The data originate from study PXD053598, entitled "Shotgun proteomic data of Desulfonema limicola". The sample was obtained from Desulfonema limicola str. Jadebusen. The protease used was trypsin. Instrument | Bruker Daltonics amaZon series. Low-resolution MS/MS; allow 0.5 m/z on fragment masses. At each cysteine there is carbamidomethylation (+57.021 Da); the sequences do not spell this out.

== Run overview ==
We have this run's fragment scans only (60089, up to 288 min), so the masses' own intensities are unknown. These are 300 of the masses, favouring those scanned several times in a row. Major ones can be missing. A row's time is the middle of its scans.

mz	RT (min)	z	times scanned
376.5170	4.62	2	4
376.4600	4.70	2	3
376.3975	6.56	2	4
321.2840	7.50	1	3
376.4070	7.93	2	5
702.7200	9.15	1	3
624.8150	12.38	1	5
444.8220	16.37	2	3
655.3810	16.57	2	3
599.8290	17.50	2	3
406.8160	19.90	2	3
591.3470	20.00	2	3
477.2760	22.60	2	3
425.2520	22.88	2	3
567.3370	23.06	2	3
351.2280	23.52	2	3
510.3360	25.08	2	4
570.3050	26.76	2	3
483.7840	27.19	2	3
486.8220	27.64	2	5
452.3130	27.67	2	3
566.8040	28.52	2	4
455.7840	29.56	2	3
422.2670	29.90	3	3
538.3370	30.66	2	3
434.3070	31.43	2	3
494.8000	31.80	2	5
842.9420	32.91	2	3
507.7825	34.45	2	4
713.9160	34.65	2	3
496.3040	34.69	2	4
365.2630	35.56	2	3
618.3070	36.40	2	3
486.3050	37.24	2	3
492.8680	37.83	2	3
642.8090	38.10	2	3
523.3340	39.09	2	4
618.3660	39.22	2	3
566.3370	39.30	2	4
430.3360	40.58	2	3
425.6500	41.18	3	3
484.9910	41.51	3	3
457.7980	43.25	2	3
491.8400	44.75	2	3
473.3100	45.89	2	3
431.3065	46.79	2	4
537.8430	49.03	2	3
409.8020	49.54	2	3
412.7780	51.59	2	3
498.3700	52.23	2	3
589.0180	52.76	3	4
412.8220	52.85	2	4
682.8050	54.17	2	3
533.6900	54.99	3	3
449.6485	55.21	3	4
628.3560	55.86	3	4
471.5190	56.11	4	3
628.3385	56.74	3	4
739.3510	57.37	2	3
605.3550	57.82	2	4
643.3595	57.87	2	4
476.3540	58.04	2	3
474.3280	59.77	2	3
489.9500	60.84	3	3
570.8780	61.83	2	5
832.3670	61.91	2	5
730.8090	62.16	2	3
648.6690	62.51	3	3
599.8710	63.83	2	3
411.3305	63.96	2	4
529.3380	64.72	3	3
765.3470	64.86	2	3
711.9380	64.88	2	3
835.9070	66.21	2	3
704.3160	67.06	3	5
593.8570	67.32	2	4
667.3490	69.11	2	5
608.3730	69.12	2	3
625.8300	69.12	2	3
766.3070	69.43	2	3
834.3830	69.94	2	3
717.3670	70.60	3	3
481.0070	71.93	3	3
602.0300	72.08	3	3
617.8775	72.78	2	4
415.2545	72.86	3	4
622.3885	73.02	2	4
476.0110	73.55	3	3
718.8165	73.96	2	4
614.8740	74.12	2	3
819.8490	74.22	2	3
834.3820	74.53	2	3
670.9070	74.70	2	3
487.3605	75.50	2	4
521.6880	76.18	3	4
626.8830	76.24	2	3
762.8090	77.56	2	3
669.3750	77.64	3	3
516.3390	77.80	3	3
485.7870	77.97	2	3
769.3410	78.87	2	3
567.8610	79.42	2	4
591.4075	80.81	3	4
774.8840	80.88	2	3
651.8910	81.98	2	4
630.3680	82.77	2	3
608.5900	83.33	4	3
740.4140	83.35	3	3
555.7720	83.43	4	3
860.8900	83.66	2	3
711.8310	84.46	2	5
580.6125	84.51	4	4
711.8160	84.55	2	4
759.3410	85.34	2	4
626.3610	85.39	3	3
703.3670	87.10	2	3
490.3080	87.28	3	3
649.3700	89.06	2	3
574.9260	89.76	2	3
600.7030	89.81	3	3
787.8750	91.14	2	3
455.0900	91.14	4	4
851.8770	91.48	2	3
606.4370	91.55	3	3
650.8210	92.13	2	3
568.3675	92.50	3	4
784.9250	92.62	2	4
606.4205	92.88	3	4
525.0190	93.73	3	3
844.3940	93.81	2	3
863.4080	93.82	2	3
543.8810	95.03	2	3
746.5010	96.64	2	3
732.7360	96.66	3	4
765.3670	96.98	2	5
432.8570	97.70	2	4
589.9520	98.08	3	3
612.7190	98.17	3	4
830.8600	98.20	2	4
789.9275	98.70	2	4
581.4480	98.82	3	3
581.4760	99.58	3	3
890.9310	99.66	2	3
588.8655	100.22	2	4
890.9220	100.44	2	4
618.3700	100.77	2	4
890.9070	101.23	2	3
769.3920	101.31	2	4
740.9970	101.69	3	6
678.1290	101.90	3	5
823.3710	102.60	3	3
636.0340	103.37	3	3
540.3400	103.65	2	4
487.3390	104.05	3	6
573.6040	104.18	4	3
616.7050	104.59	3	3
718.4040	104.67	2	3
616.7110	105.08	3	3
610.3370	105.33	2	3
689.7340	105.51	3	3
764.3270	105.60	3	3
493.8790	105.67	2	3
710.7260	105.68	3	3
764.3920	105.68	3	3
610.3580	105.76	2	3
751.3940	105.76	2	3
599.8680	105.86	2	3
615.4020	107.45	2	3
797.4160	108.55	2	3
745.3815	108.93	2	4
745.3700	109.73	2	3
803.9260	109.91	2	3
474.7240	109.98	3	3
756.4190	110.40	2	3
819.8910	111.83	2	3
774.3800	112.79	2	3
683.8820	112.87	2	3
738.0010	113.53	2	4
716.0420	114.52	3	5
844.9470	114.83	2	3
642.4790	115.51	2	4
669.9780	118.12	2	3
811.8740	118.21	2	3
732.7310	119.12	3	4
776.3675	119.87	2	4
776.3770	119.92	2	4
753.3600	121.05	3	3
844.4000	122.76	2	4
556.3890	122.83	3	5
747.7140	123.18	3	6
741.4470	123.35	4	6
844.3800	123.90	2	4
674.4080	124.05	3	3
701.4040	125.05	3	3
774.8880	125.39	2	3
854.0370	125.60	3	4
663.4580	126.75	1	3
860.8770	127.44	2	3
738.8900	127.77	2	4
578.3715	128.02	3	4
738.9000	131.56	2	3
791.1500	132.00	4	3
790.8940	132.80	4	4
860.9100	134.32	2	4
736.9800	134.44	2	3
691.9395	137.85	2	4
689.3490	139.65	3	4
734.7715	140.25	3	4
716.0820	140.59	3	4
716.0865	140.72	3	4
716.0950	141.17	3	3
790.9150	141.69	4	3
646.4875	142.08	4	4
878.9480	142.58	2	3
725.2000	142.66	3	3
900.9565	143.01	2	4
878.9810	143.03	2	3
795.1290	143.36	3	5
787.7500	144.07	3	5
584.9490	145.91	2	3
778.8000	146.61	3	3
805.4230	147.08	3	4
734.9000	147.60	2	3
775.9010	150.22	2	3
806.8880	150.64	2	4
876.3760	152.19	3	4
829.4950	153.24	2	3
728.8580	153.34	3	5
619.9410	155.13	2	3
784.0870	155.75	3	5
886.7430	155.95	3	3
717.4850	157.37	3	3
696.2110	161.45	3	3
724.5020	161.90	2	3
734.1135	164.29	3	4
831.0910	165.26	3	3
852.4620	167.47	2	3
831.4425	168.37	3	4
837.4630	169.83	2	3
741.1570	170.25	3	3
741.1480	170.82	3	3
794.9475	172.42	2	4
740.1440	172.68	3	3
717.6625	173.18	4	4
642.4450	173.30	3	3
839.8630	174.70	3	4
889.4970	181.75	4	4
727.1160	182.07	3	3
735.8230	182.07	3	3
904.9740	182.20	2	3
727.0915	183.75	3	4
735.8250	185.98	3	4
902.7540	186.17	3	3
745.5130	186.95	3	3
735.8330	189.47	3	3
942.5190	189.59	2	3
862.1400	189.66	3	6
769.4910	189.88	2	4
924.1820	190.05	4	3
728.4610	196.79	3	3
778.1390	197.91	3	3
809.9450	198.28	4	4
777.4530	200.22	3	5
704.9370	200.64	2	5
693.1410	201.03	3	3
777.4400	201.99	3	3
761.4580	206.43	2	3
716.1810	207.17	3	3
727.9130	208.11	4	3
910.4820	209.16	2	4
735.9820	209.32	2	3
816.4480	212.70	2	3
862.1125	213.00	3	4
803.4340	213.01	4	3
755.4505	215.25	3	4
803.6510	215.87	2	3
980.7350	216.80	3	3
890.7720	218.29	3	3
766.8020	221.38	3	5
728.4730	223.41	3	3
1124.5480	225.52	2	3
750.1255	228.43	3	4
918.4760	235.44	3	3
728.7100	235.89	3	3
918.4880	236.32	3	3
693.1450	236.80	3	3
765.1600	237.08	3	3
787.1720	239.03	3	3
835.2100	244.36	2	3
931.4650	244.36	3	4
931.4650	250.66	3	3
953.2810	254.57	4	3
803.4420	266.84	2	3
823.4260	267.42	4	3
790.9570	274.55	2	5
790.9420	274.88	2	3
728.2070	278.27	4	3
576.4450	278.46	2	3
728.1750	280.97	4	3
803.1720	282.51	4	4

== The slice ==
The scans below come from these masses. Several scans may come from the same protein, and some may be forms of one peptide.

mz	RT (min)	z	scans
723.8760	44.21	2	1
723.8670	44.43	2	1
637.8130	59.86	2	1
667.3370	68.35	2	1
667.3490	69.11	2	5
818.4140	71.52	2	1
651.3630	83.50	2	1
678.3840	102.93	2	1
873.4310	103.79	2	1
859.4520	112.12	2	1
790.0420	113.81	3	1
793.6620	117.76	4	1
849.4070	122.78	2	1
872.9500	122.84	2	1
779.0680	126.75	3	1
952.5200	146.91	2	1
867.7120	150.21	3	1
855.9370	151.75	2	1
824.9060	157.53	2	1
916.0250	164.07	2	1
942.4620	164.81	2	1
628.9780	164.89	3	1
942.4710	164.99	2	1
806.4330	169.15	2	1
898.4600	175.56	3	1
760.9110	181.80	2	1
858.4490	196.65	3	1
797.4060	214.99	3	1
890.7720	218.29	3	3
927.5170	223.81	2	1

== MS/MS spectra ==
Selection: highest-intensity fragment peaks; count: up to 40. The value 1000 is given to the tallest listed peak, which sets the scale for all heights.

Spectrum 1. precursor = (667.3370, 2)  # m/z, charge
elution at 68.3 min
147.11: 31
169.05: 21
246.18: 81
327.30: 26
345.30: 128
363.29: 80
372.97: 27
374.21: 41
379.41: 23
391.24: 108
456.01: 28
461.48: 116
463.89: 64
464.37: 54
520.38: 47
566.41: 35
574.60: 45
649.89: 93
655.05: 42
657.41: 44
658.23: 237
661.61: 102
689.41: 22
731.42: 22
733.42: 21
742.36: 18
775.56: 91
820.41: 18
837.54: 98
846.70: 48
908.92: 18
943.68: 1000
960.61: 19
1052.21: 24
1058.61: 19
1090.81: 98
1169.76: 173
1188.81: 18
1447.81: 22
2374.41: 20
Proposed sequence: EGGFPANSISQVK
How sure: 99%
Other possibilities: none
Protein: DUF4242 (dnl_37740, A0A975B9F4)
Fragment assignments: 147.11 = y1+; 246.18 = y2+; 461.48 = y4+; 661.61 = y6+; 775.56 = y7+; 846.70 = y8+; 943.68 = y9+; 1090.81 = y10+; 391.24 = b4+; 960.61 = b10+; 379.41 = y7-H2O++; 169.05 = b2-H2O+; 742.36 = b8-H2O+; 1169.76 = b12-H2O+; 363.29 = a4+; 658.23 = prec-H2O++

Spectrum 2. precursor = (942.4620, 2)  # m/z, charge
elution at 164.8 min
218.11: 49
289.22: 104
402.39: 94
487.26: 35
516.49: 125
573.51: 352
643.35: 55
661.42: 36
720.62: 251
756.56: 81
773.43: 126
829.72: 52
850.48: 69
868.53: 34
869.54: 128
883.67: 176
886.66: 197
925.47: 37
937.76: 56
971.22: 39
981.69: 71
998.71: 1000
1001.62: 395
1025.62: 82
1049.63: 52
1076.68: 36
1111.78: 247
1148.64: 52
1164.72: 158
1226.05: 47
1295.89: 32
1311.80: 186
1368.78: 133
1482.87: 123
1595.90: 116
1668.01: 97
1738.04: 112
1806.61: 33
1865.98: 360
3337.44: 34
Proposed sequence: NLSSEEIIDYFGNLAAK
How sure: 99%
Other possibilities: none
Protein: Enolase (eno, A0A975BAD1)
Fragment assignments: 289.22 = y3+; 516.49 = y5+; 573.51 = y6+; 720.62 = y7+; 883.67 = y8+; 998.71 = y9+; 1111.78 = y10+; 773.43 = b7+; 886.66 = b8+; 1001.62 = b9+; 1164.72 = b10+; 1311.80 = b11+; 1368.78 = b12+; 1595.90 = b14+; 1738.04 = b16+; 981.69 = y9-NH3+; 643.35 = b6-NH3+; 756.56 = b7-NH3+; 868.53 = b8-H2O+; 869.54 = b8-NH3+; 402.39 = b4+ or y4+; 1482.87 = b13+ or y13+

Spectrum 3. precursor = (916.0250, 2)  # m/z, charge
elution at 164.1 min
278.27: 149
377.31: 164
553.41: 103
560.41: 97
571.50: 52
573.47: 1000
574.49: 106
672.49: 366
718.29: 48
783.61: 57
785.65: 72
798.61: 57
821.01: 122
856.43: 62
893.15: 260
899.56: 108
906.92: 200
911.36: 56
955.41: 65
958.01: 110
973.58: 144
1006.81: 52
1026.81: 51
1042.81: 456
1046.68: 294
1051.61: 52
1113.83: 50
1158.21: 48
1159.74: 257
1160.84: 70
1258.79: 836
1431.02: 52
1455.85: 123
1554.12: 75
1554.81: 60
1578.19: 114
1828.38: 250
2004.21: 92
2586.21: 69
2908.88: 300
Proposed sequence: AITDGIFAQEIVPVVMK
How sure: 99%
Other possibilities: none
Protein: Acetyl-CoA acetyltransferase (dnl_51930, A0A975BCR7)
Fragment assignments: 278.27 = y2+; 377.31 = y3+; 573.47 = y5+; 672.49 = y6+; 785.65 = y7+; 1042.81 = y9+; 1113.83 = y10+; 1431.02 = y13+; 571.50 = b6+; 1046.68 = b10+; 1159.74 = b11+; 1258.79 = b12+; 1554.12 = b15+; 553.41 = b6-H2O+; 899.56 = b9-H2O+; 906.92 = prec-H2O++; 574.49 = y5+ M+1; 1160.84 = b11+ M+1

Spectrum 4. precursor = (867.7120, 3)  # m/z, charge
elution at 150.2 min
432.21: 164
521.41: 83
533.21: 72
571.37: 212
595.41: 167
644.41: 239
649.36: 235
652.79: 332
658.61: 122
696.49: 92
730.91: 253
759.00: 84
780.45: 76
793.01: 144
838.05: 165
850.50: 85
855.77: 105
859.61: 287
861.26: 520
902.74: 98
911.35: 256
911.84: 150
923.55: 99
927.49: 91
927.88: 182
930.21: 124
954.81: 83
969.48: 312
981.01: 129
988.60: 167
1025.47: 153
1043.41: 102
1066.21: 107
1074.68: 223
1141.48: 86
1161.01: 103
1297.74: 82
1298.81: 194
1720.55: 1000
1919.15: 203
Proposed sequence: SHGAIVENAMMYPDGTFDLFDDR
How sure: 90%
Other possibilities: none
Protein: Phosphoenolpyruvate carboxykinase (ATP) (pckA, A0A975GEF4)
Fragment assignments: 780.45 = y6+; 927.49 = y7+; 1297.74 = y11+; 649.36 = y11++; 730.91 = y12++; 954.81 = y16++; 1161.01 = y20++; 1141.48 = b11+; 571.37 = b11++; 652.79 = b12++; 759.00 = b14++; 838.05 = b16++; 911.35 = b17++; 1025.47 = b19++; 902.74 = b17-H2O++ or b17-NH3++

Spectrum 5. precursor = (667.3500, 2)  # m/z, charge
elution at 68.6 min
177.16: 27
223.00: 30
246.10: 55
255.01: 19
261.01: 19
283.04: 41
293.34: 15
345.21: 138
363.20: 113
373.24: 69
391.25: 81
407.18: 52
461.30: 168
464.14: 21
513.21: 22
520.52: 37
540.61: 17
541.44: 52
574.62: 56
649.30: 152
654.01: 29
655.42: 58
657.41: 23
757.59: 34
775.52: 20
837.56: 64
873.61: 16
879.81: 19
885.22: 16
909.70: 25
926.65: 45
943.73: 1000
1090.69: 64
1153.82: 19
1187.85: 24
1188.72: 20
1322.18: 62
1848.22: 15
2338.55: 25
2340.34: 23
The same precursor as scan 1 and at about the same time. Shared peaks include scan 1's b4+, y2+, y4+, y7+, y9+ and y10+.
Proposed sequence: EGGFPANSISQVK
How sure: 99%
Other possibilities: none
Protein: DUF4242 (dnl_37740, A0A975B9F4)
Fragment assignments: 246.10 = y2+; 461.30 = y4+; 775.52 = y7+; 943.73 = y9+; 1090.69 = y10+; 391.25 = b4+; 873.61 = b9+; 757.59 = y7-H2O+; 926.65 = y9-NH3+; 373.24 = b4-H2O+; 541.44 = b6-H2O+; 655.42 = b7-H2O+; 363.20 = a4+

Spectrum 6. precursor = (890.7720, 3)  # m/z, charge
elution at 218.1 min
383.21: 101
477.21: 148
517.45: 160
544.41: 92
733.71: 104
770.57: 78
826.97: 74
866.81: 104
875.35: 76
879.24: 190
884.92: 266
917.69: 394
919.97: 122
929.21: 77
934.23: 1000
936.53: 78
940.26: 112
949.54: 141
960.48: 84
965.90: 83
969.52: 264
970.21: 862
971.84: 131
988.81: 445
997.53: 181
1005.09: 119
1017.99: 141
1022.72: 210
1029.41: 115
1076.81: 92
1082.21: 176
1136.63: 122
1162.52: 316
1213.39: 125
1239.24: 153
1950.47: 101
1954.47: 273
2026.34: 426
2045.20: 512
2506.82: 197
Proposed sequence: EAVVIDPGDDADQILMALAESGLTVK
How sure: 90%
Other possibilities: none
Protein: Beta-lactamase domain-containing protein (dnl_17750, A0A975B645)
Fragment assignments: 517.45 = y5+; 733.71 = y7+; 917.69 = y9+; 988.81 = y10+; 1022.72 = y20++; 1136.63 = y22++; 934.23 = b18++; 969.52 = b19++; 1162.52 = b23++; 1213.39 = b24++; 971.84 = y10-NH3+; 879.24 = y17-H2O++; 936.53 = y18-H2O++; 965.90 = y19-NH3++; 960.48 = b19-H2O++; 884.92 = prec-H2O+++

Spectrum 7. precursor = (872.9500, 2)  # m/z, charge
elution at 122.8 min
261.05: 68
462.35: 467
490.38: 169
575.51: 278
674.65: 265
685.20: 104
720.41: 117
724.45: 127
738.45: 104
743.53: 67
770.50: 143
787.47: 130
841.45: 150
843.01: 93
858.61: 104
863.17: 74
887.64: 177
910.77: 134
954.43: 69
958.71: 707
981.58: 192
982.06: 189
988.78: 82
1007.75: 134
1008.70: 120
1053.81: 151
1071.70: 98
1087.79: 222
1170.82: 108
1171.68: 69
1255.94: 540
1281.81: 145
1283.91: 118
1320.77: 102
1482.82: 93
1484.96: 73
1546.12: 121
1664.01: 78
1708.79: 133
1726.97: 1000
Proposed sequence: FLDNPAEANVVLSVEK
How sure: 99%
Other possibilities: none
Protein: Ribosome hibernation promoting factor (hpf, A0A975B4H5)
Fragment assignments: 462.35 = y4+; 575.51 = y5+; 674.65 = y6+; 887.64 = y8+; 958.71 = y9+; 1087.79 = y10+; 1255.94 = y12+; 1484.96 = y14+; 490.38 = b4+; 787.47 = b7+; 858.61 = b8+; 1071.70 = b10+; 1170.82 = b11+; 1283.91 = b12+; 770.50 = b7-NH3+; 841.45 = b8-NH3+; 954.43 = b9-H2O+; 1171.68 = b11+ M+1

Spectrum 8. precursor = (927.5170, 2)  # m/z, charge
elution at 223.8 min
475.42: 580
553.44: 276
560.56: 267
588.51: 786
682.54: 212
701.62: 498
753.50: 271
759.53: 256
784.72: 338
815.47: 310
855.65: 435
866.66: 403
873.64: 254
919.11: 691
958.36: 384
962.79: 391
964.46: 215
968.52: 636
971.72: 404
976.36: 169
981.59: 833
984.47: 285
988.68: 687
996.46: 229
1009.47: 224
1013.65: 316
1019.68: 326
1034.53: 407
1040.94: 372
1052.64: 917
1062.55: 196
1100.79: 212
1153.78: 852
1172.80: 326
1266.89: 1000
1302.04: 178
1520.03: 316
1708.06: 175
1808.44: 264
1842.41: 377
Proposed sequence: (pyro)-QILHILTADIAEAFGMK
How sure: 99%
Other possibilities: none
Protein: GAF sensor domain-containing protein (dnl_32670, A0A975B8W6)
Fragment assignments: 553.44 = y5+; 682.54 = y6+; 753.50 = y7+; 866.66 = y8+; 981.59 = y9+; 1052.64 = y10+; 1153.78 = y11+; 1266.89 = y12+; 815.47 = y15++; 475.42 = b4+; 588.51 = b5+; 701.62 = b6+; 873.64 = b8+; 988.68 = b9+; 1172.80 = b11+; 1302.04 = b12+; 1520.03 = b14+; 1708.06 = b16+; 784.72 = b7-H2O+; 855.65 = b8-H2O+; 560.56 = a5+

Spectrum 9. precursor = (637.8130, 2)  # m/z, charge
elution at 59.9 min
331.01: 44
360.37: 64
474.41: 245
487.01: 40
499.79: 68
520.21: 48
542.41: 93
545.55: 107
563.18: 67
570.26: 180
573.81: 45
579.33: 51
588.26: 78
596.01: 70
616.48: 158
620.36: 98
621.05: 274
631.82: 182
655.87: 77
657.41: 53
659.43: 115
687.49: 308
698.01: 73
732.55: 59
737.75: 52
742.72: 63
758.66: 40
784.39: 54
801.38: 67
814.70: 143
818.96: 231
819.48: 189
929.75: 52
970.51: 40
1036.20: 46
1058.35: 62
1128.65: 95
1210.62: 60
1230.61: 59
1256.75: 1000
Proposed sequence: DTENGAAAADVLK
How sure: 99%
Other possibilities: none
Protein: Uncharacterized protein (dnl_43570, A0A975BAY4)
Fragment assignments: 474.41 = y4+; 545.55 = y5+; 616.48 = y6+; 687.49 = y7+; 758.66 = y8+; 929.75 = y10+; 588.26 = b6+; 659.43 = b7+; 801.38 = b9+; 1128.65 = b12+; 570.26 = b6-H2O+; 784.39 = b9-NH3+

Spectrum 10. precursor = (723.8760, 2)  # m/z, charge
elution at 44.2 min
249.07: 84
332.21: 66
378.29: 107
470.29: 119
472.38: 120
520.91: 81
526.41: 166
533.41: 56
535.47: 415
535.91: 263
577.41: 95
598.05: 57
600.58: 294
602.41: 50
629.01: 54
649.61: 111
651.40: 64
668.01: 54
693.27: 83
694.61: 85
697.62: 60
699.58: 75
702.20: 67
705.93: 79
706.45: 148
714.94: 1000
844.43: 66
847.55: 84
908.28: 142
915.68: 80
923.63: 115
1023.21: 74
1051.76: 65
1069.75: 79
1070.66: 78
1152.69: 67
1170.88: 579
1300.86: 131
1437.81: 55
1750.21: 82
Proposed sequence: IYTPGAEDKPIDK
How sure: 99%
Other possibilities: none
Protein: Uncharacterized protein (dnl_43570, A0A975BAY4)
Fragment assignments: 472.38 = y4+; 600.58 = y5+; 915.68 = y8+; 1069.75 = y10+; 535.47 = y10++; 1170.88 = y11+; 378.29 = b3+; 847.55 = b8+; 1300.86 = b12+; 697.62 = y6-H2O+; 1051.76 = y10-H2O+; 526.41 = y10-H2O++; 1152.69 = y11-H2O+; 714.94 = prec-H2O++

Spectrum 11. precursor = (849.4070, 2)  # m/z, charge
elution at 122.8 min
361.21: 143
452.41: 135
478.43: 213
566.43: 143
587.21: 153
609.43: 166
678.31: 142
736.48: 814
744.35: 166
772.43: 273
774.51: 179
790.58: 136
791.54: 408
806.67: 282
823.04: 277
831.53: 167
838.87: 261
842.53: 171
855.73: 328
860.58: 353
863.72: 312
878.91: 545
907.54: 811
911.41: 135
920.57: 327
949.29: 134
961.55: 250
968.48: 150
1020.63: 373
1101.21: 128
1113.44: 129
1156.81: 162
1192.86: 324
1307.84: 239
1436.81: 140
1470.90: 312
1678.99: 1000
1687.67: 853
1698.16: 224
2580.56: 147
Proposed sequence: NIYDGDIGIQEAFDK
How sure: 99%
Other possibilities: none
Protein: Phosphatidylserine decarboxylase (dnl_01890, A0A975GEC8)
Fragment assignments: 609.43 = y5+; 907.54 = y8+; 1020.63 = y9+; 1192.86 = y11+; 1307.84 = y12+; 1470.90 = y13+; 678.31 = b6+; 791.54 = b7+; 961.55 = b9+; 1436.81 = b13+; 774.51 = b7-NH3+; 831.53 = b8-NH3+; 478.43 = a4+

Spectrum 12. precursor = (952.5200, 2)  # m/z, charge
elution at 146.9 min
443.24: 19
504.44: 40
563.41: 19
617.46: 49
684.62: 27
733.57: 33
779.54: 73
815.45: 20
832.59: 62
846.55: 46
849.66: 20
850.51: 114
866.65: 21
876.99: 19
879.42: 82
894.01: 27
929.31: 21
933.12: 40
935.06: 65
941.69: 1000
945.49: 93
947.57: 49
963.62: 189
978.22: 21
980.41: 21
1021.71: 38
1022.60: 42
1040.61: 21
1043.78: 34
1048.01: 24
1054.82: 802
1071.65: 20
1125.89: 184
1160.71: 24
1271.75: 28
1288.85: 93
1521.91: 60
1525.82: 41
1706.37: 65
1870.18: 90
Proposed sequence: VVGADSSYALPVQLLTDR
How sure: 90%
Other possibilities: none
Protein: Phosphoenolpyruvate carboxykinase (ATP) (pckA, A0A975GEF4)
Fragment assignments: 504.44 = y4+; 617.46 = y5+; 941.69 = y8+; 1054.82 = y9+; 1125.89 = y10+; 1288.85 = y11+; 779.54 = b8+; 850.51 = b9+; 963.62 = b10+; 1271.75 = y11-NH3+; 832.59 = b9-H2O+; 945.49 = b10-H2O+

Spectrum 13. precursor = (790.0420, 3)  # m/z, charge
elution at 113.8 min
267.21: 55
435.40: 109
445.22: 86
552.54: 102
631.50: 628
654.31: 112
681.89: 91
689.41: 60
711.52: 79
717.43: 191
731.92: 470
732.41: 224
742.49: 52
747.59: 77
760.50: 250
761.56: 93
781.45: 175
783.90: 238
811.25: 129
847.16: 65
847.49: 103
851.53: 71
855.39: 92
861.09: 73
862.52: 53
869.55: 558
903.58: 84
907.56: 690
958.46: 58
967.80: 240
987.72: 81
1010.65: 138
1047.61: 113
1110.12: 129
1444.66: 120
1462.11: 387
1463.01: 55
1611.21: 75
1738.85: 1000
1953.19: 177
Proposed sequence: AACLFLANEKEDVFEPVCQK
How sure: 99%
Other possibilities: none
Protein: GAF sensor domain-containing protein (dnl_32670, A0A975B8W6)
Fragment assignments: 435.40 = y3+; 631.50 = y5+; 760.50 = y6+; 907.56 = y7+; 811.25 = y13++; 847.16 = y14++; 903.58 = y15++; 1953.19 = y16+; 747.59 = b7+; 681.89 = b12++; 869.55 = b15++; 967.80 = b17++; 1047.61 = b18++; 742.49 = y6-H2O+; 958.46 = b17-H2O++; 761.56 = y6+ M+1

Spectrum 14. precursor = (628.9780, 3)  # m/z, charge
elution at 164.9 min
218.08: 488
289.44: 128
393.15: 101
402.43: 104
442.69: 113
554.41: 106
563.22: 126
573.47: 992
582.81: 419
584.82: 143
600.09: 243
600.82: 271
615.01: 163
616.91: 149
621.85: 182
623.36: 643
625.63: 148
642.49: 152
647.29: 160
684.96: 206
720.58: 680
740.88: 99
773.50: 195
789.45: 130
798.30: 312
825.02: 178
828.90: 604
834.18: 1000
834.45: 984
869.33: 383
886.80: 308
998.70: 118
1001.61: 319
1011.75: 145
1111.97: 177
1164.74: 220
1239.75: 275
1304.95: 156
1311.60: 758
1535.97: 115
Proposed sequence: NLSSEEIIDYFGNLAAK picked at isotope +1
How sure: 99%
Other possibilities: none
Protein: Enolase (eno, A0A975BAD1)
Fragment assignments: 218.08 = y2+; 289.44 = y3+; 402.43 = y4+; 573.47 = y6+; 720.58 = y7+; 442.69 = y8++; 998.70 = y9+; 828.90 = y15++; 773.50 = b7+; 886.80 = b8+; 1001.61 = b9+; 1164.74 = b10+; 582.81 = b10++; 1311.60 = b11+; 684.96 = b12++; 798.30 = b14++; 834.18 = b15++; 869.33 = b16++; 642.49 = b6-H2O+; 647.29 = b11-H2O++; 789.45 = b14-H2O++; 825.02 = b15-H2O++

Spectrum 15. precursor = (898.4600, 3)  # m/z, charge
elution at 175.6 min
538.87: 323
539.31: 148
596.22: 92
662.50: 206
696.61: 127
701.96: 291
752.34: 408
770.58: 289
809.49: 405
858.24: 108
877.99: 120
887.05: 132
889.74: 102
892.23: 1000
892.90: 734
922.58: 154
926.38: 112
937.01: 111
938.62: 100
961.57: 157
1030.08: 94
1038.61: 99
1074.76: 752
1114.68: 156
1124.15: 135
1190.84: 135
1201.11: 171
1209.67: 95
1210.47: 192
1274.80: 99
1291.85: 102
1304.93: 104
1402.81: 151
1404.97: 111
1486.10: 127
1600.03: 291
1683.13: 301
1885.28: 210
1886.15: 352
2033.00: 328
Proposed sequence: MGAGIQLVGDDVFVTNPGIFSEGIEK
How sure: 90%
Other possibilities: none
Protein: Enolase (eno, A0A975BAD1)
Fragment assignments: 662.50 = y6+; 809.49 = y7+; 922.58 = y8+; 538.87 = y10++; 1190.84 = y11+; 596.22 = y11++; 1291.85 = y12+; 770.58 = b8+; 1402.81 = b14+; 701.96 = b14++; 752.34 = b15++; 858.24 = b17++; 1209.67 = b24++; 961.57 = y9-H2O+; 892.90 = prec-H2O+++

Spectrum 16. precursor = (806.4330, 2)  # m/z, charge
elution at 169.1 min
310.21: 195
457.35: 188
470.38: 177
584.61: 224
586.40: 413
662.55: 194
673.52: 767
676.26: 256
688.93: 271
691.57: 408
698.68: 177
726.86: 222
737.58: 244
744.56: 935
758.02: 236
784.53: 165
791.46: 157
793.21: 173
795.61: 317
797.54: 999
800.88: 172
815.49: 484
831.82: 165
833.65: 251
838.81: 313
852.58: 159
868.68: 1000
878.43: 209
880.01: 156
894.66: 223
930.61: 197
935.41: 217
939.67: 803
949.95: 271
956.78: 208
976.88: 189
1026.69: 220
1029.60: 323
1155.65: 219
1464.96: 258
Proposed sequence: DIGLALDVAASEFYK
How sure: 99%
Other possibilities: none
Protein: Enolase (eno, A0A975BAD1)
Fragment assignments: 310.21 = y2+; 457.35 = y3+; 586.40 = y4+; 673.52 = y5+; 744.56 = y6+; 815.49 = y7+; 1029.60 = y9+; 470.38 = b5+; 868.68 = b9+; 939.67 = b10+; 1026.69 = b11+; 1155.65 = b12+

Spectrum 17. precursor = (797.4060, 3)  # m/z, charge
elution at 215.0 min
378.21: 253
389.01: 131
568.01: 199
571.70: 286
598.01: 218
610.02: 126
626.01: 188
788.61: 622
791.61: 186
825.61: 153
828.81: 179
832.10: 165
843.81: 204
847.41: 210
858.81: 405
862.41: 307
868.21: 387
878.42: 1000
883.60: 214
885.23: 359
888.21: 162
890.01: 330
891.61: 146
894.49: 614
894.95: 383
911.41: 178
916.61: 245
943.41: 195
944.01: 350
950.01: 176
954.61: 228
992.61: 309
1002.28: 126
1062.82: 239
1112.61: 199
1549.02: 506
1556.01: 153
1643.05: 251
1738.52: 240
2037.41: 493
Proposed sequence: no confident match

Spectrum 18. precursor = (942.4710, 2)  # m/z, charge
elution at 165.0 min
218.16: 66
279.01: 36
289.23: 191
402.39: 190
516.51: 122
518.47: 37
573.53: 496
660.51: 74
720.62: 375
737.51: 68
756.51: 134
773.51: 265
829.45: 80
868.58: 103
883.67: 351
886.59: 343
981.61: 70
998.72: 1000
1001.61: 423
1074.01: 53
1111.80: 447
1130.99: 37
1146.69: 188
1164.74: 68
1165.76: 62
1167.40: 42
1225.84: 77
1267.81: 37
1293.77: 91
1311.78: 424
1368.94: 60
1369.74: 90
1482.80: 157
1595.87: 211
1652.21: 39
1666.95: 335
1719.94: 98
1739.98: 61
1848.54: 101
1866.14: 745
The same precursor as scan 2 and at about the same time. Shared peaks include scan 2's b14+, y3+, y5+, y6+, y7+, y8+, y9+ and y10+.
Proposed sequence: NLSSEEIIDYFGNLAAK
How sure: 99%
Other possibilities: none
Protein: Enolase (eno, A0A975BAD1)
Fragment assignments: 218.16 = y2+; 289.23 = y3+; 516.51 = y5+; 573.53 = y6+; 720.62 = y7+; 883.67 = y8+; 998.72 = y9+; 1111.80 = y10+; 660.51 = b6+; 773.51 = b7+; 886.59 = b8+; 1001.61 = b9+; 1164.74 = b10+; 1311.78 = b11+; 1368.94 = b12+; 1595.87 = b14+; 1666.95 = b15+; 981.61 = y9-NH3+; 756.51 = b7-NH3+; 868.58 = b8-H2O+; 1146.69 = b10-H2O+; 1293.77 = b11-H2O+; 1719.94 = b16-H2O+; 402.39 = b4+ or y4+; 1482.80 = b13+ or y13+; 1165.76 = b10+ M+1

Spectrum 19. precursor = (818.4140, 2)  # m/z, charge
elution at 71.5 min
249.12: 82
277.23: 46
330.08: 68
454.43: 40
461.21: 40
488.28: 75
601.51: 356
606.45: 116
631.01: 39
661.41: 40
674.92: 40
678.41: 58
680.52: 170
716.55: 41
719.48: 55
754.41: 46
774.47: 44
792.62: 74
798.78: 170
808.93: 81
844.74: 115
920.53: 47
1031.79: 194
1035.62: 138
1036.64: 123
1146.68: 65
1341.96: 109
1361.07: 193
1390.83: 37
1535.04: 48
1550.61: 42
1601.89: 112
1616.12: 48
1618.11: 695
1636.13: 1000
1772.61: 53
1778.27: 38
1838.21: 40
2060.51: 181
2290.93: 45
Proposed sequence: YITLDGEKDINQVK
How sure: 99%
Other possibilities: none
Protein: Adenylate kinase (adk, A0A975BBR9)
Fragment assignments: 488.28 = y4+; 601.51 = y5+; 716.55 = y6+; 844.74 = y7+; 680.52 = y12++; 277.23 = b2+; 606.45 = b5+; 792.62 = b7+; 920.53 = b8+; 461.21 = b8++; 1035.62 = b9+; 1390.83 = b12+; 1341.96 = y12-H2O+; 774.47 = b7-H2O+; 249.12 = a2+

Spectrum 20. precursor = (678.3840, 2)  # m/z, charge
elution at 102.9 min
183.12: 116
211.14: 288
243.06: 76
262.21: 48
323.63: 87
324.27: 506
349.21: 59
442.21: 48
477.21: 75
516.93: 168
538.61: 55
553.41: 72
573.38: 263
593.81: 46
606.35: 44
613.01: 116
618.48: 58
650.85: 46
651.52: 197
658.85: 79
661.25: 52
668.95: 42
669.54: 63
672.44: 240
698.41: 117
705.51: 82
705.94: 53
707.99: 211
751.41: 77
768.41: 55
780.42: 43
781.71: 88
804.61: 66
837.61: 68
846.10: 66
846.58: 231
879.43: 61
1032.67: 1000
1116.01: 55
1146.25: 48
Proposed sequence: PLIPMVVEQSSR
How sure: 99%
Other possibilities: none
Protein: ATP-dependent Clp protease proteolytic subunit (clpP, A0A975GJI2)
Fragment assignments: 262.21 = y2+; 349.21 = y3+; 477.21 = y4+; 606.35 = y5+; 705.51 = y6+; 804.61 = y7+; 1032.67 = y9+; 516.93 = y9++; 573.38 = y10++; 211.14 = b2+; 324.27 = b3+; 651.52 = b6+; 879.43 = b8+; 183.12 = a2+; 669.54 = prec-H2O++

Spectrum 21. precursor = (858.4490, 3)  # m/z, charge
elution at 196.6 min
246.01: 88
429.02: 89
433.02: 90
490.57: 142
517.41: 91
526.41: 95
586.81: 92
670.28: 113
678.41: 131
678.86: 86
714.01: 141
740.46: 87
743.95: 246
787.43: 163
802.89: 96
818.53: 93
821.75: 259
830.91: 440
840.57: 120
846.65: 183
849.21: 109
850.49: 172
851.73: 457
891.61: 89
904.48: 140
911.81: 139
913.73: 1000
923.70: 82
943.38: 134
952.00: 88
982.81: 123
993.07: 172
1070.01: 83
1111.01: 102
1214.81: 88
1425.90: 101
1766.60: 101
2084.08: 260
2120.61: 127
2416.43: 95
Proposed sequence: ERPFFDSLTDFMSSGPAVVMVLK
How sure: 90%
Other possibilities: none
Protein: Nucleoside diphosphate kinase (ndk, A0A975BE54)
Fragment assignments: 490.57 = y4+; 246.01 = y4++; 429.02 = y8++; 913.73 = y9+; 891.61 = y17++; 678.41 = b11++; 743.95 = b12++; 787.43 = b13++; 830.91 = b14++; 943.38 = b17++; 993.07 = b18++; 2084.08 = b19+; 982.81 = y10-H2O+; 850.49 = b15-H2O++

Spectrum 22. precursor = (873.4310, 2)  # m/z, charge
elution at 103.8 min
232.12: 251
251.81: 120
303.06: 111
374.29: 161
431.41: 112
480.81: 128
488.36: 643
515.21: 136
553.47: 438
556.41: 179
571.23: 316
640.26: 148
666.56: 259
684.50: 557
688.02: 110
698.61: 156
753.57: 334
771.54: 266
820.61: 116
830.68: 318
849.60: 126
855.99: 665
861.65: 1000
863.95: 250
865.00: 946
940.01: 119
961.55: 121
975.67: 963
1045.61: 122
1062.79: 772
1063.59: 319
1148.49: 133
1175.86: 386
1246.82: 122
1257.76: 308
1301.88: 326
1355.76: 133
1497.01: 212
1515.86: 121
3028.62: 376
Proposed sequence: ELEQAISNPLYNAAGR
How sure: 99%
Other possibilities: none
Protein: ATP synthase subunit delta (atpH, A0A975GEX6)
Fragment assignments: 232.12 = y2+; 303.06 = y3+; 374.29 = y4+; 488.36 = y5+; 861.65 = y8+; 431.41 = y8++; 975.67 = y9+; 1062.79 = y10+; 1175.86 = y11+; 1246.82 = y12+; 688.02 = y13++; 571.23 = b5+; 684.50 = b6+; 771.54 = b7+; 1045.61 = y10-NH3+; 553.47 = b5-H2O+; 666.56 = b6-H2O+; 753.57 = b7-H2O+; 1355.76 = b12-NH3+; 1497.01 = b14-H2O+

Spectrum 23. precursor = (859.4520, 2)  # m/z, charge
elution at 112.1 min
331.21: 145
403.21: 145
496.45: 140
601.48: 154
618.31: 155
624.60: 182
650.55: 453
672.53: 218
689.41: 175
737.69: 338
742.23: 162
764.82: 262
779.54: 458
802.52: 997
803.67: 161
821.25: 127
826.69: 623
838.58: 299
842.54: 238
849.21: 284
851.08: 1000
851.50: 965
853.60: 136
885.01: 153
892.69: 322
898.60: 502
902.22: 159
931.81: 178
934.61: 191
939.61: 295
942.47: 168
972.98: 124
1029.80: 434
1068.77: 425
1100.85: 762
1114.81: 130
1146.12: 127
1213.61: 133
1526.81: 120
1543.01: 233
Proposed sequence: DKFNIAHIESGAIFR
How sure: 99%
Other possibilities: none
Protein: Adenylate kinase (adk, A0A975BBR9)
Fragment assignments: 650.55 = y6+; 779.54 = y7+; 892.69 = y8+; 1029.80 = y9+; 1100.85 = y10+; 1213.61 = y11+; 618.31 = b5+; 689.41 = b6+; 826.69 = b7+; 939.61 = b8+; 1068.77 = b9+; 601.48 = b5-NH3+; 672.53 = b6-NH3+; 1526.81 = b14-NH3+

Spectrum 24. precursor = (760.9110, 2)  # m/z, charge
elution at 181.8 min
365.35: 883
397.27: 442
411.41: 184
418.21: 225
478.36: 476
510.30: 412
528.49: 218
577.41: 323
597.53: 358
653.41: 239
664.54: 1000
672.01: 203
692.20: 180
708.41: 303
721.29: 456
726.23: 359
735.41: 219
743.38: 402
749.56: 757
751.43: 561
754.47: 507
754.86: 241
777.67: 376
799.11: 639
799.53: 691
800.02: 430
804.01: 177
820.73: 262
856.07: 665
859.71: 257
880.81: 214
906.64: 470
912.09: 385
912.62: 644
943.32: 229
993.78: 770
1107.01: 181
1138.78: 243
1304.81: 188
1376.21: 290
Proposed sequence: EGIDLSELSVLFAK
How sure: 99%
Other possibilities: none
Protein: Uncharacterized protein (dnl_34860, A0A975B9Q0)
Fragment assignments: 365.35 = y3+; 478.36 = y4+; 577.41 = y5+; 664.54 = y6+; 777.67 = y7+; 906.64 = y8+; 993.78 = y9+; 1107.01 = y10+; 528.49 = b5+; 397.27 = b4-H2O+; 510.30 = b5-H2O+; 597.53 = b6-H2O+; 1138.78 = b11-H2O+

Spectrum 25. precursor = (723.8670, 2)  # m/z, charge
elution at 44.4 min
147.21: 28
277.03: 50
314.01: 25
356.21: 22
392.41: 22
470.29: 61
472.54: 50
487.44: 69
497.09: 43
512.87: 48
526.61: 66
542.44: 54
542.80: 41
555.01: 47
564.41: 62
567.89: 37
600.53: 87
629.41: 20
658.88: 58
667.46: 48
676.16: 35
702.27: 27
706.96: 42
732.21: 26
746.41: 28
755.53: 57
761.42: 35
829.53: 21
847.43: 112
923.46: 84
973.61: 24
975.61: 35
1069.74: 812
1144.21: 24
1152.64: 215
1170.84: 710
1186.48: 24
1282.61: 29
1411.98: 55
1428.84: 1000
Same precursor as scan 10 and at about the same time. Recurring here: that scan's b8+, y4+, y5+, y10+ and y11+.
Proposed sequence: IYTPGAEDKPIDK
How sure: 99%
Other possibilities: none
Protein: Uncharacterized protein (dnl_43570, A0A975BAY4)
Fragment assignments: 147.21 = y1+; 472.54 = y4+; 600.53 = y5+; 1069.74 = y10+; 1170.84 = y11+; 667.46 = y12++; 847.43 = b8+; 975.61 = b9+; 1152.64 = y11-H2O+; 829.53 = b8-H2O+

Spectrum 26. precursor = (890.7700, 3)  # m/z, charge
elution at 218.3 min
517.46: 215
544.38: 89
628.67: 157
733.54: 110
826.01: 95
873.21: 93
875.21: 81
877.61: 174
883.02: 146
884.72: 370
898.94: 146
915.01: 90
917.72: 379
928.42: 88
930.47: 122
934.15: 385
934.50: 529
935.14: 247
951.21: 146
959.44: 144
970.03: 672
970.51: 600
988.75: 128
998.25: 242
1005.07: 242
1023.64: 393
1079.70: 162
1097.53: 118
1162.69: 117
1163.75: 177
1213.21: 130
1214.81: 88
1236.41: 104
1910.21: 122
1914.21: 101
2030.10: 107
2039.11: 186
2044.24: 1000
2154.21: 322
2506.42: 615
The same precursor as scan 6 and at about the same time. Recurring here: that scan's b18++, b23++, b24++, y5+, y7+, y9+ and y10+.
Proposed sequence: EAVVIDPGDDADQILMALAESGLTVK
How sure: 60%
Other possibilities: none
Protein: Beta-lactamase domain-containing protein (dnl_17750, A0A975B645), if the peptide is right
Fragment assignments: 517.46 = y5+; 733.54 = y7+; 917.72 = y9+; 988.75 = y10+; 2044.24 = y20+; 877.61 = b17++; 934.15 = b18++; 2154.21 = b21+; 1162.69 = b23++; 1213.21 = b24++; 1214.81 = y12-H2O+; 2506.42 = b25-H2O+; 2039.11 = a20+; 884.72 = prec-H2O+++

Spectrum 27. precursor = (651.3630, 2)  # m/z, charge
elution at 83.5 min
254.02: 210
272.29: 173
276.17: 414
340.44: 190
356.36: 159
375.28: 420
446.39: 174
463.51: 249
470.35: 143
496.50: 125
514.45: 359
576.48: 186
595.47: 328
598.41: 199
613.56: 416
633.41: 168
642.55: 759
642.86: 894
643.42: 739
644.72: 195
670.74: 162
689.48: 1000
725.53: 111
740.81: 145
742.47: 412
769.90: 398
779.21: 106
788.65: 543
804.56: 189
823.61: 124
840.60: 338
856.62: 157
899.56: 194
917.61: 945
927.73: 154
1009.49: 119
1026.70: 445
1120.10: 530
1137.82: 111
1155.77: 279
Proposed sequence: GTLIEVENAVEK
How sure: 99%
Other possibilities: none
Protein: Uncharacterized protein (dnl_34860, A0A975B9Q0)
Fragment assignments: 276.17 = y2+; 375.28 = y3+; 446.39 = y4+; 689.48 = y6+; 788.65 = y7+; 917.61 = y8+; 272.29 = b3+; 514.45 = b5+; 613.56 = b6+; 742.47 = b7+; 856.62 = b8+; 927.73 = b9+; 1026.70 = b10+; 1155.77 = b11+; 496.50 = b5-H2O+; 595.47 = b6-H2O+; 1137.82 = b11-H2O+; 899.56 = y8-H2O+ or a9+; 642.55 = prec-H2O++

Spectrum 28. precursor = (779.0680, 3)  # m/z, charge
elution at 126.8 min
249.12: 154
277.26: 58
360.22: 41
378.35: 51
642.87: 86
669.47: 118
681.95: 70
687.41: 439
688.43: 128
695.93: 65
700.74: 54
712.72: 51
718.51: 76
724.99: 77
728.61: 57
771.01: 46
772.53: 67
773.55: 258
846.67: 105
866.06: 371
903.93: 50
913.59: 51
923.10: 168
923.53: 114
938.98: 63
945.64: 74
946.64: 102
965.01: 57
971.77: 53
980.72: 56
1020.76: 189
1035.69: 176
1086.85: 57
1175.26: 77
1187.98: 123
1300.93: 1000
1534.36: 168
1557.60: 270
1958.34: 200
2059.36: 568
Compared with scan 19, the neutral mass is about 699.37 Da heavier. Shared peaks include that scan's b2+ and b9+. Shifted by that mass: scan 19's y4+ to 1187.98 (y10+ here), y5+ to 1300.93 (y11+ here).
Proposed sequence: YITLDGEKDINQVKEELLSK
How sure: 99%
Other possibilities: none
Protein: Adenylate kinase (adk, A0A975BBR9)
Fragment assignments: 718.51 = y6+; 846.67 = y7+; 945.64 = y8+; 1187.98 = y10+; 1300.93 = y11+; 772.53 = y13++; 923.10 = y16++; 1958.34 = y17+; 2059.36 = y18+; 687.41 = y18+++; 277.26 = b2+; 378.35 = b3+; 1035.69 = b9+; 249.12 = a2+; 773.55 = prec-H2O+++

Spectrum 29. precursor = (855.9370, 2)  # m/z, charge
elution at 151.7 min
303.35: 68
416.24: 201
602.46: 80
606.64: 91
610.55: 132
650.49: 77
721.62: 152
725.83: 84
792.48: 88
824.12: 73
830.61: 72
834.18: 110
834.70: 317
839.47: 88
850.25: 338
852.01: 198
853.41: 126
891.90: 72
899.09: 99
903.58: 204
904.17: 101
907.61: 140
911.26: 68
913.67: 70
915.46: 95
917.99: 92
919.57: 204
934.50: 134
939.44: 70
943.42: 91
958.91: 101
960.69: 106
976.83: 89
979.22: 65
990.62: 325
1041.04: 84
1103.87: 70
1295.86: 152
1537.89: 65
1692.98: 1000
Proposed sequence: MYSILIADDSWLQR
How sure: 99%
Other possibilities: none
Protein: Chemotaxis protein (cheY1, A0A975B3F4)
Fragment assignments: 303.35 = y2+; 416.24 = y3+; 602.46 = y4+; 919.57 = y7+; 990.62 = y8+; 1103.87 = y9+; 721.62 = b6+; 792.48 = b7+; 907.61 = b8+; 1295.86 = b11+

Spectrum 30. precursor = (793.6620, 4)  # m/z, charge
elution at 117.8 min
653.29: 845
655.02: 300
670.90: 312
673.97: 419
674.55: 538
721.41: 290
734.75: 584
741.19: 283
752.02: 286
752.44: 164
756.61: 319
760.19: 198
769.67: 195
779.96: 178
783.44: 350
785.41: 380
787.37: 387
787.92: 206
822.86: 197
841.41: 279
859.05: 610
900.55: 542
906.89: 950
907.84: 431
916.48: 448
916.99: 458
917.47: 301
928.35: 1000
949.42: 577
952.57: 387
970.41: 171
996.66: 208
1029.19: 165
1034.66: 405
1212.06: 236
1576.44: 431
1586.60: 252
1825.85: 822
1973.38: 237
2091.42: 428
Proposed sequence: VNLKPVVSDEMKDASPDALKDQGMVDLEK
How sure: 90%
Other possibilities: none
Protein: Acetyl-CoA acetyltransferase (dnl_51930, A0A975BCR7)
Fragment assignments: 734.75 = y6+; 1034.66 = y9+; 673.97 = y12++; 779.96 = y14++; 859.05 = y16++; 916.48 = y17++; 841.41 = y23+++; 906.89 = y25+++; 952.57 = b9+; 1825.85 = b17+; 752.02 = b21+++; 996.66 = b19-H2O++; 670.90 = b19+++ or b12++; 949.42 = b18++ or y26+++

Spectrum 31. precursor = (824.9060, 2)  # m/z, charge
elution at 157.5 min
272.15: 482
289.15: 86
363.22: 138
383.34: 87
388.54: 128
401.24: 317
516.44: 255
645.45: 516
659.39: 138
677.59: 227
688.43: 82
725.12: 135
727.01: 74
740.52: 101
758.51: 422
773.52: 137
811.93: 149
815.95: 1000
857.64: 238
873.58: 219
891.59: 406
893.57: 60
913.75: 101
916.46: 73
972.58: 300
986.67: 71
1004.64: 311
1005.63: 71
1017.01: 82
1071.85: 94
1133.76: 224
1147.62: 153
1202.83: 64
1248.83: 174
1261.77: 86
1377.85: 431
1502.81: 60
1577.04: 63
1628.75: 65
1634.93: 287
Proposed sequence: SLFVMVDVIEDEPR
How sure: 99%
Other possibilities: none
Protein: Uncharacterized protein (dnl_04370, A0A975B3P2)
Fragment assignments: 272.15 = y2+; 401.24 = y3+; 516.44 = y4+; 645.45 = y5+; 758.51 = y6+; 857.64 = y7+; 972.58 = y8+; 1071.85 = y9+; 1202.83 = y10+; 725.12 = y12++; 677.59 = b6+; 891.59 = b8+; 1004.64 = b9+; 1133.76 = b10+; 1248.83 = b11+; 1377.85 = b12+; 383.34 = y3-H2O+; 740.52 = y6-H2O+; 659.39 = b6-H2O+; 873.58 = b8-H2O+; 986.67 = b9-H2O+; 815.95 = prec-H2O++; 1005.63 = b9+ M+1

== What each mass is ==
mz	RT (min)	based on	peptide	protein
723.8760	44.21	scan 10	IYTPGAEDKPIDK	Uncharacterized protein (A0A975BAY4)
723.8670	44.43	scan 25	IYTPGAEDKPIDK	Uncharacterized protein (A0A975BAY4)
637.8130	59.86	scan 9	DTENGAAAADVLK	Uncharacterized protein (A0A975BAY4)
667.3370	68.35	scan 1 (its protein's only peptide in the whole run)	EGGFPANSISQVK	DUF4242 (A0A975B9F4) (rests on one peptide)
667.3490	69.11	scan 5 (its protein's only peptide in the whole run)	EGGFPANSISQVK	DUF4242 (A0A975B9F4) (rests on one peptide)
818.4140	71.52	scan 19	YITLDGEKDINQVK	adk
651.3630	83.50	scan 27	GTLIEVENAVEK	Uncharacterized protein (A0A975B9Q0)
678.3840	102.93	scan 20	PLIPMVVEQSSR	clpP
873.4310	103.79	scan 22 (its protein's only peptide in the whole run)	ELEQAISNPLYNAAGR	atpH (rests on one peptide)
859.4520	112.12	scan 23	DKFNIAHIESGAIFR	adk
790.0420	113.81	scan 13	AACLFLANEKEDVFEPVCQK	GAF sensor domain-containing protein (A0A975B8W6)
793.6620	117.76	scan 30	VNLKPVVSDEMKDASPDALKDQGMVDLEK	Acetyl-CoA acetyltransferase (A0A975BCR7)
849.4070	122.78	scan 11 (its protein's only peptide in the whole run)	NIYDGDIGIQEAFDK	Phosphatidylserine decarboxylase (A0A975GEC8) (rests on one peptide)
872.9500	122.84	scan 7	FLDNPAEANVVLSVEK	hpf
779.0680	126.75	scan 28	YITLDGEKDINQVKEELLSK	adk
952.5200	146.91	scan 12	VVGADSSYALPVQLLTDR	pckA
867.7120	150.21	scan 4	SHGAIVENAMMYPDGTFDLFDDR	pckA
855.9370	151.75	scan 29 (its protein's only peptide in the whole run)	MYSILIADDSWLQR	cheY1 (rests on one peptide)
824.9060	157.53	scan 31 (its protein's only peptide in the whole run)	SLFVMVDVIEDEPR	Uncharacterized protein (A0A975B3P2) (rests on one peptide)
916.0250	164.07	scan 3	AITDGIFAQEIVPVVMK	Acetyl-CoA acetyltransferase (A0A975BCR7)
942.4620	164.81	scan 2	NLSSEEIIDYFGNLAAK	eno
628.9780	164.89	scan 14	NLSSEEIIDYFGNLAAK picked at isotope +1	eno
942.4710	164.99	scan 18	NLSSEEIIDYFGNLAAK	eno
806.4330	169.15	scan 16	DIGLALDVAASEFYK	eno
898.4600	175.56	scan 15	MGAGIQLVGDDVFVTNPGIFSEGIEK	eno
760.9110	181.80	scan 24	EGIDLSELSVLFAK	Uncharacterized protein (A0A975B9Q0)
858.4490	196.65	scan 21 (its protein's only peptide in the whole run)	ERPFFDSLTDFMSSGPAVVMVLK	ndk (rests on one peptide)
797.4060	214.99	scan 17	unassigned	-
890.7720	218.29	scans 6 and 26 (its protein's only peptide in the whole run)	EAVVIDPGDDADQILMALAESGLTVK	Beta-lactamase domain-containing protein (A0A975B645) (rests on one peptide)
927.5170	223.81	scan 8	(pyro)-QILHILTADIAEAFGMK	GAF sensor domain-containing protein (A0A975B8W6)

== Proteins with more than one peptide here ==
- Scans 2, 14, 15, 16 and 18: 3 peptides of Enolase (eno, A0A975BAD1). These scans cover residues 236-250, 262-278 and 303-328 of its 425 residues.
- Scans 3 and 30: 2 peptides of Acetyl-CoA acetyltransferase (dnl_51930, A0A975BCR7). These scans cover residues 41-69 and 227-243 of its 429 residues.
- Scans 4 and 12: 2 peptides of Phosphoenolpyruvate carboxykinase (ATP) (pckA, A0A975GEF4). These scans cover residues 110-127 and 308-330 of its 547 residues.
- Scans 8 and 13: 2 peptides of GAF sensor domain-containing protein (dnl_32670, A0A975B8W6). These scans cover residues 43-62 and 189-205 of its 348 residues.
- Scans 9, 10 and 25: 2 peptides of Uncharacterized protein (dnl_43570, A0A975BAY4). These scans cover residues 82-94 and 122-134 of its 773 residues.
- Scans 19, 23 and 28: 3 peptides of Adenylate kinase (adk, A0A975BBR9). These scans cover residues 22-36 and 202-221 of its 222 residues.
- Scans 24 and 27: 2 peptides of Uncharacterized protein (dnl_34860, A0A975B9Q0). These scans cover residues 45-58 and 63-74 of its 80 residues.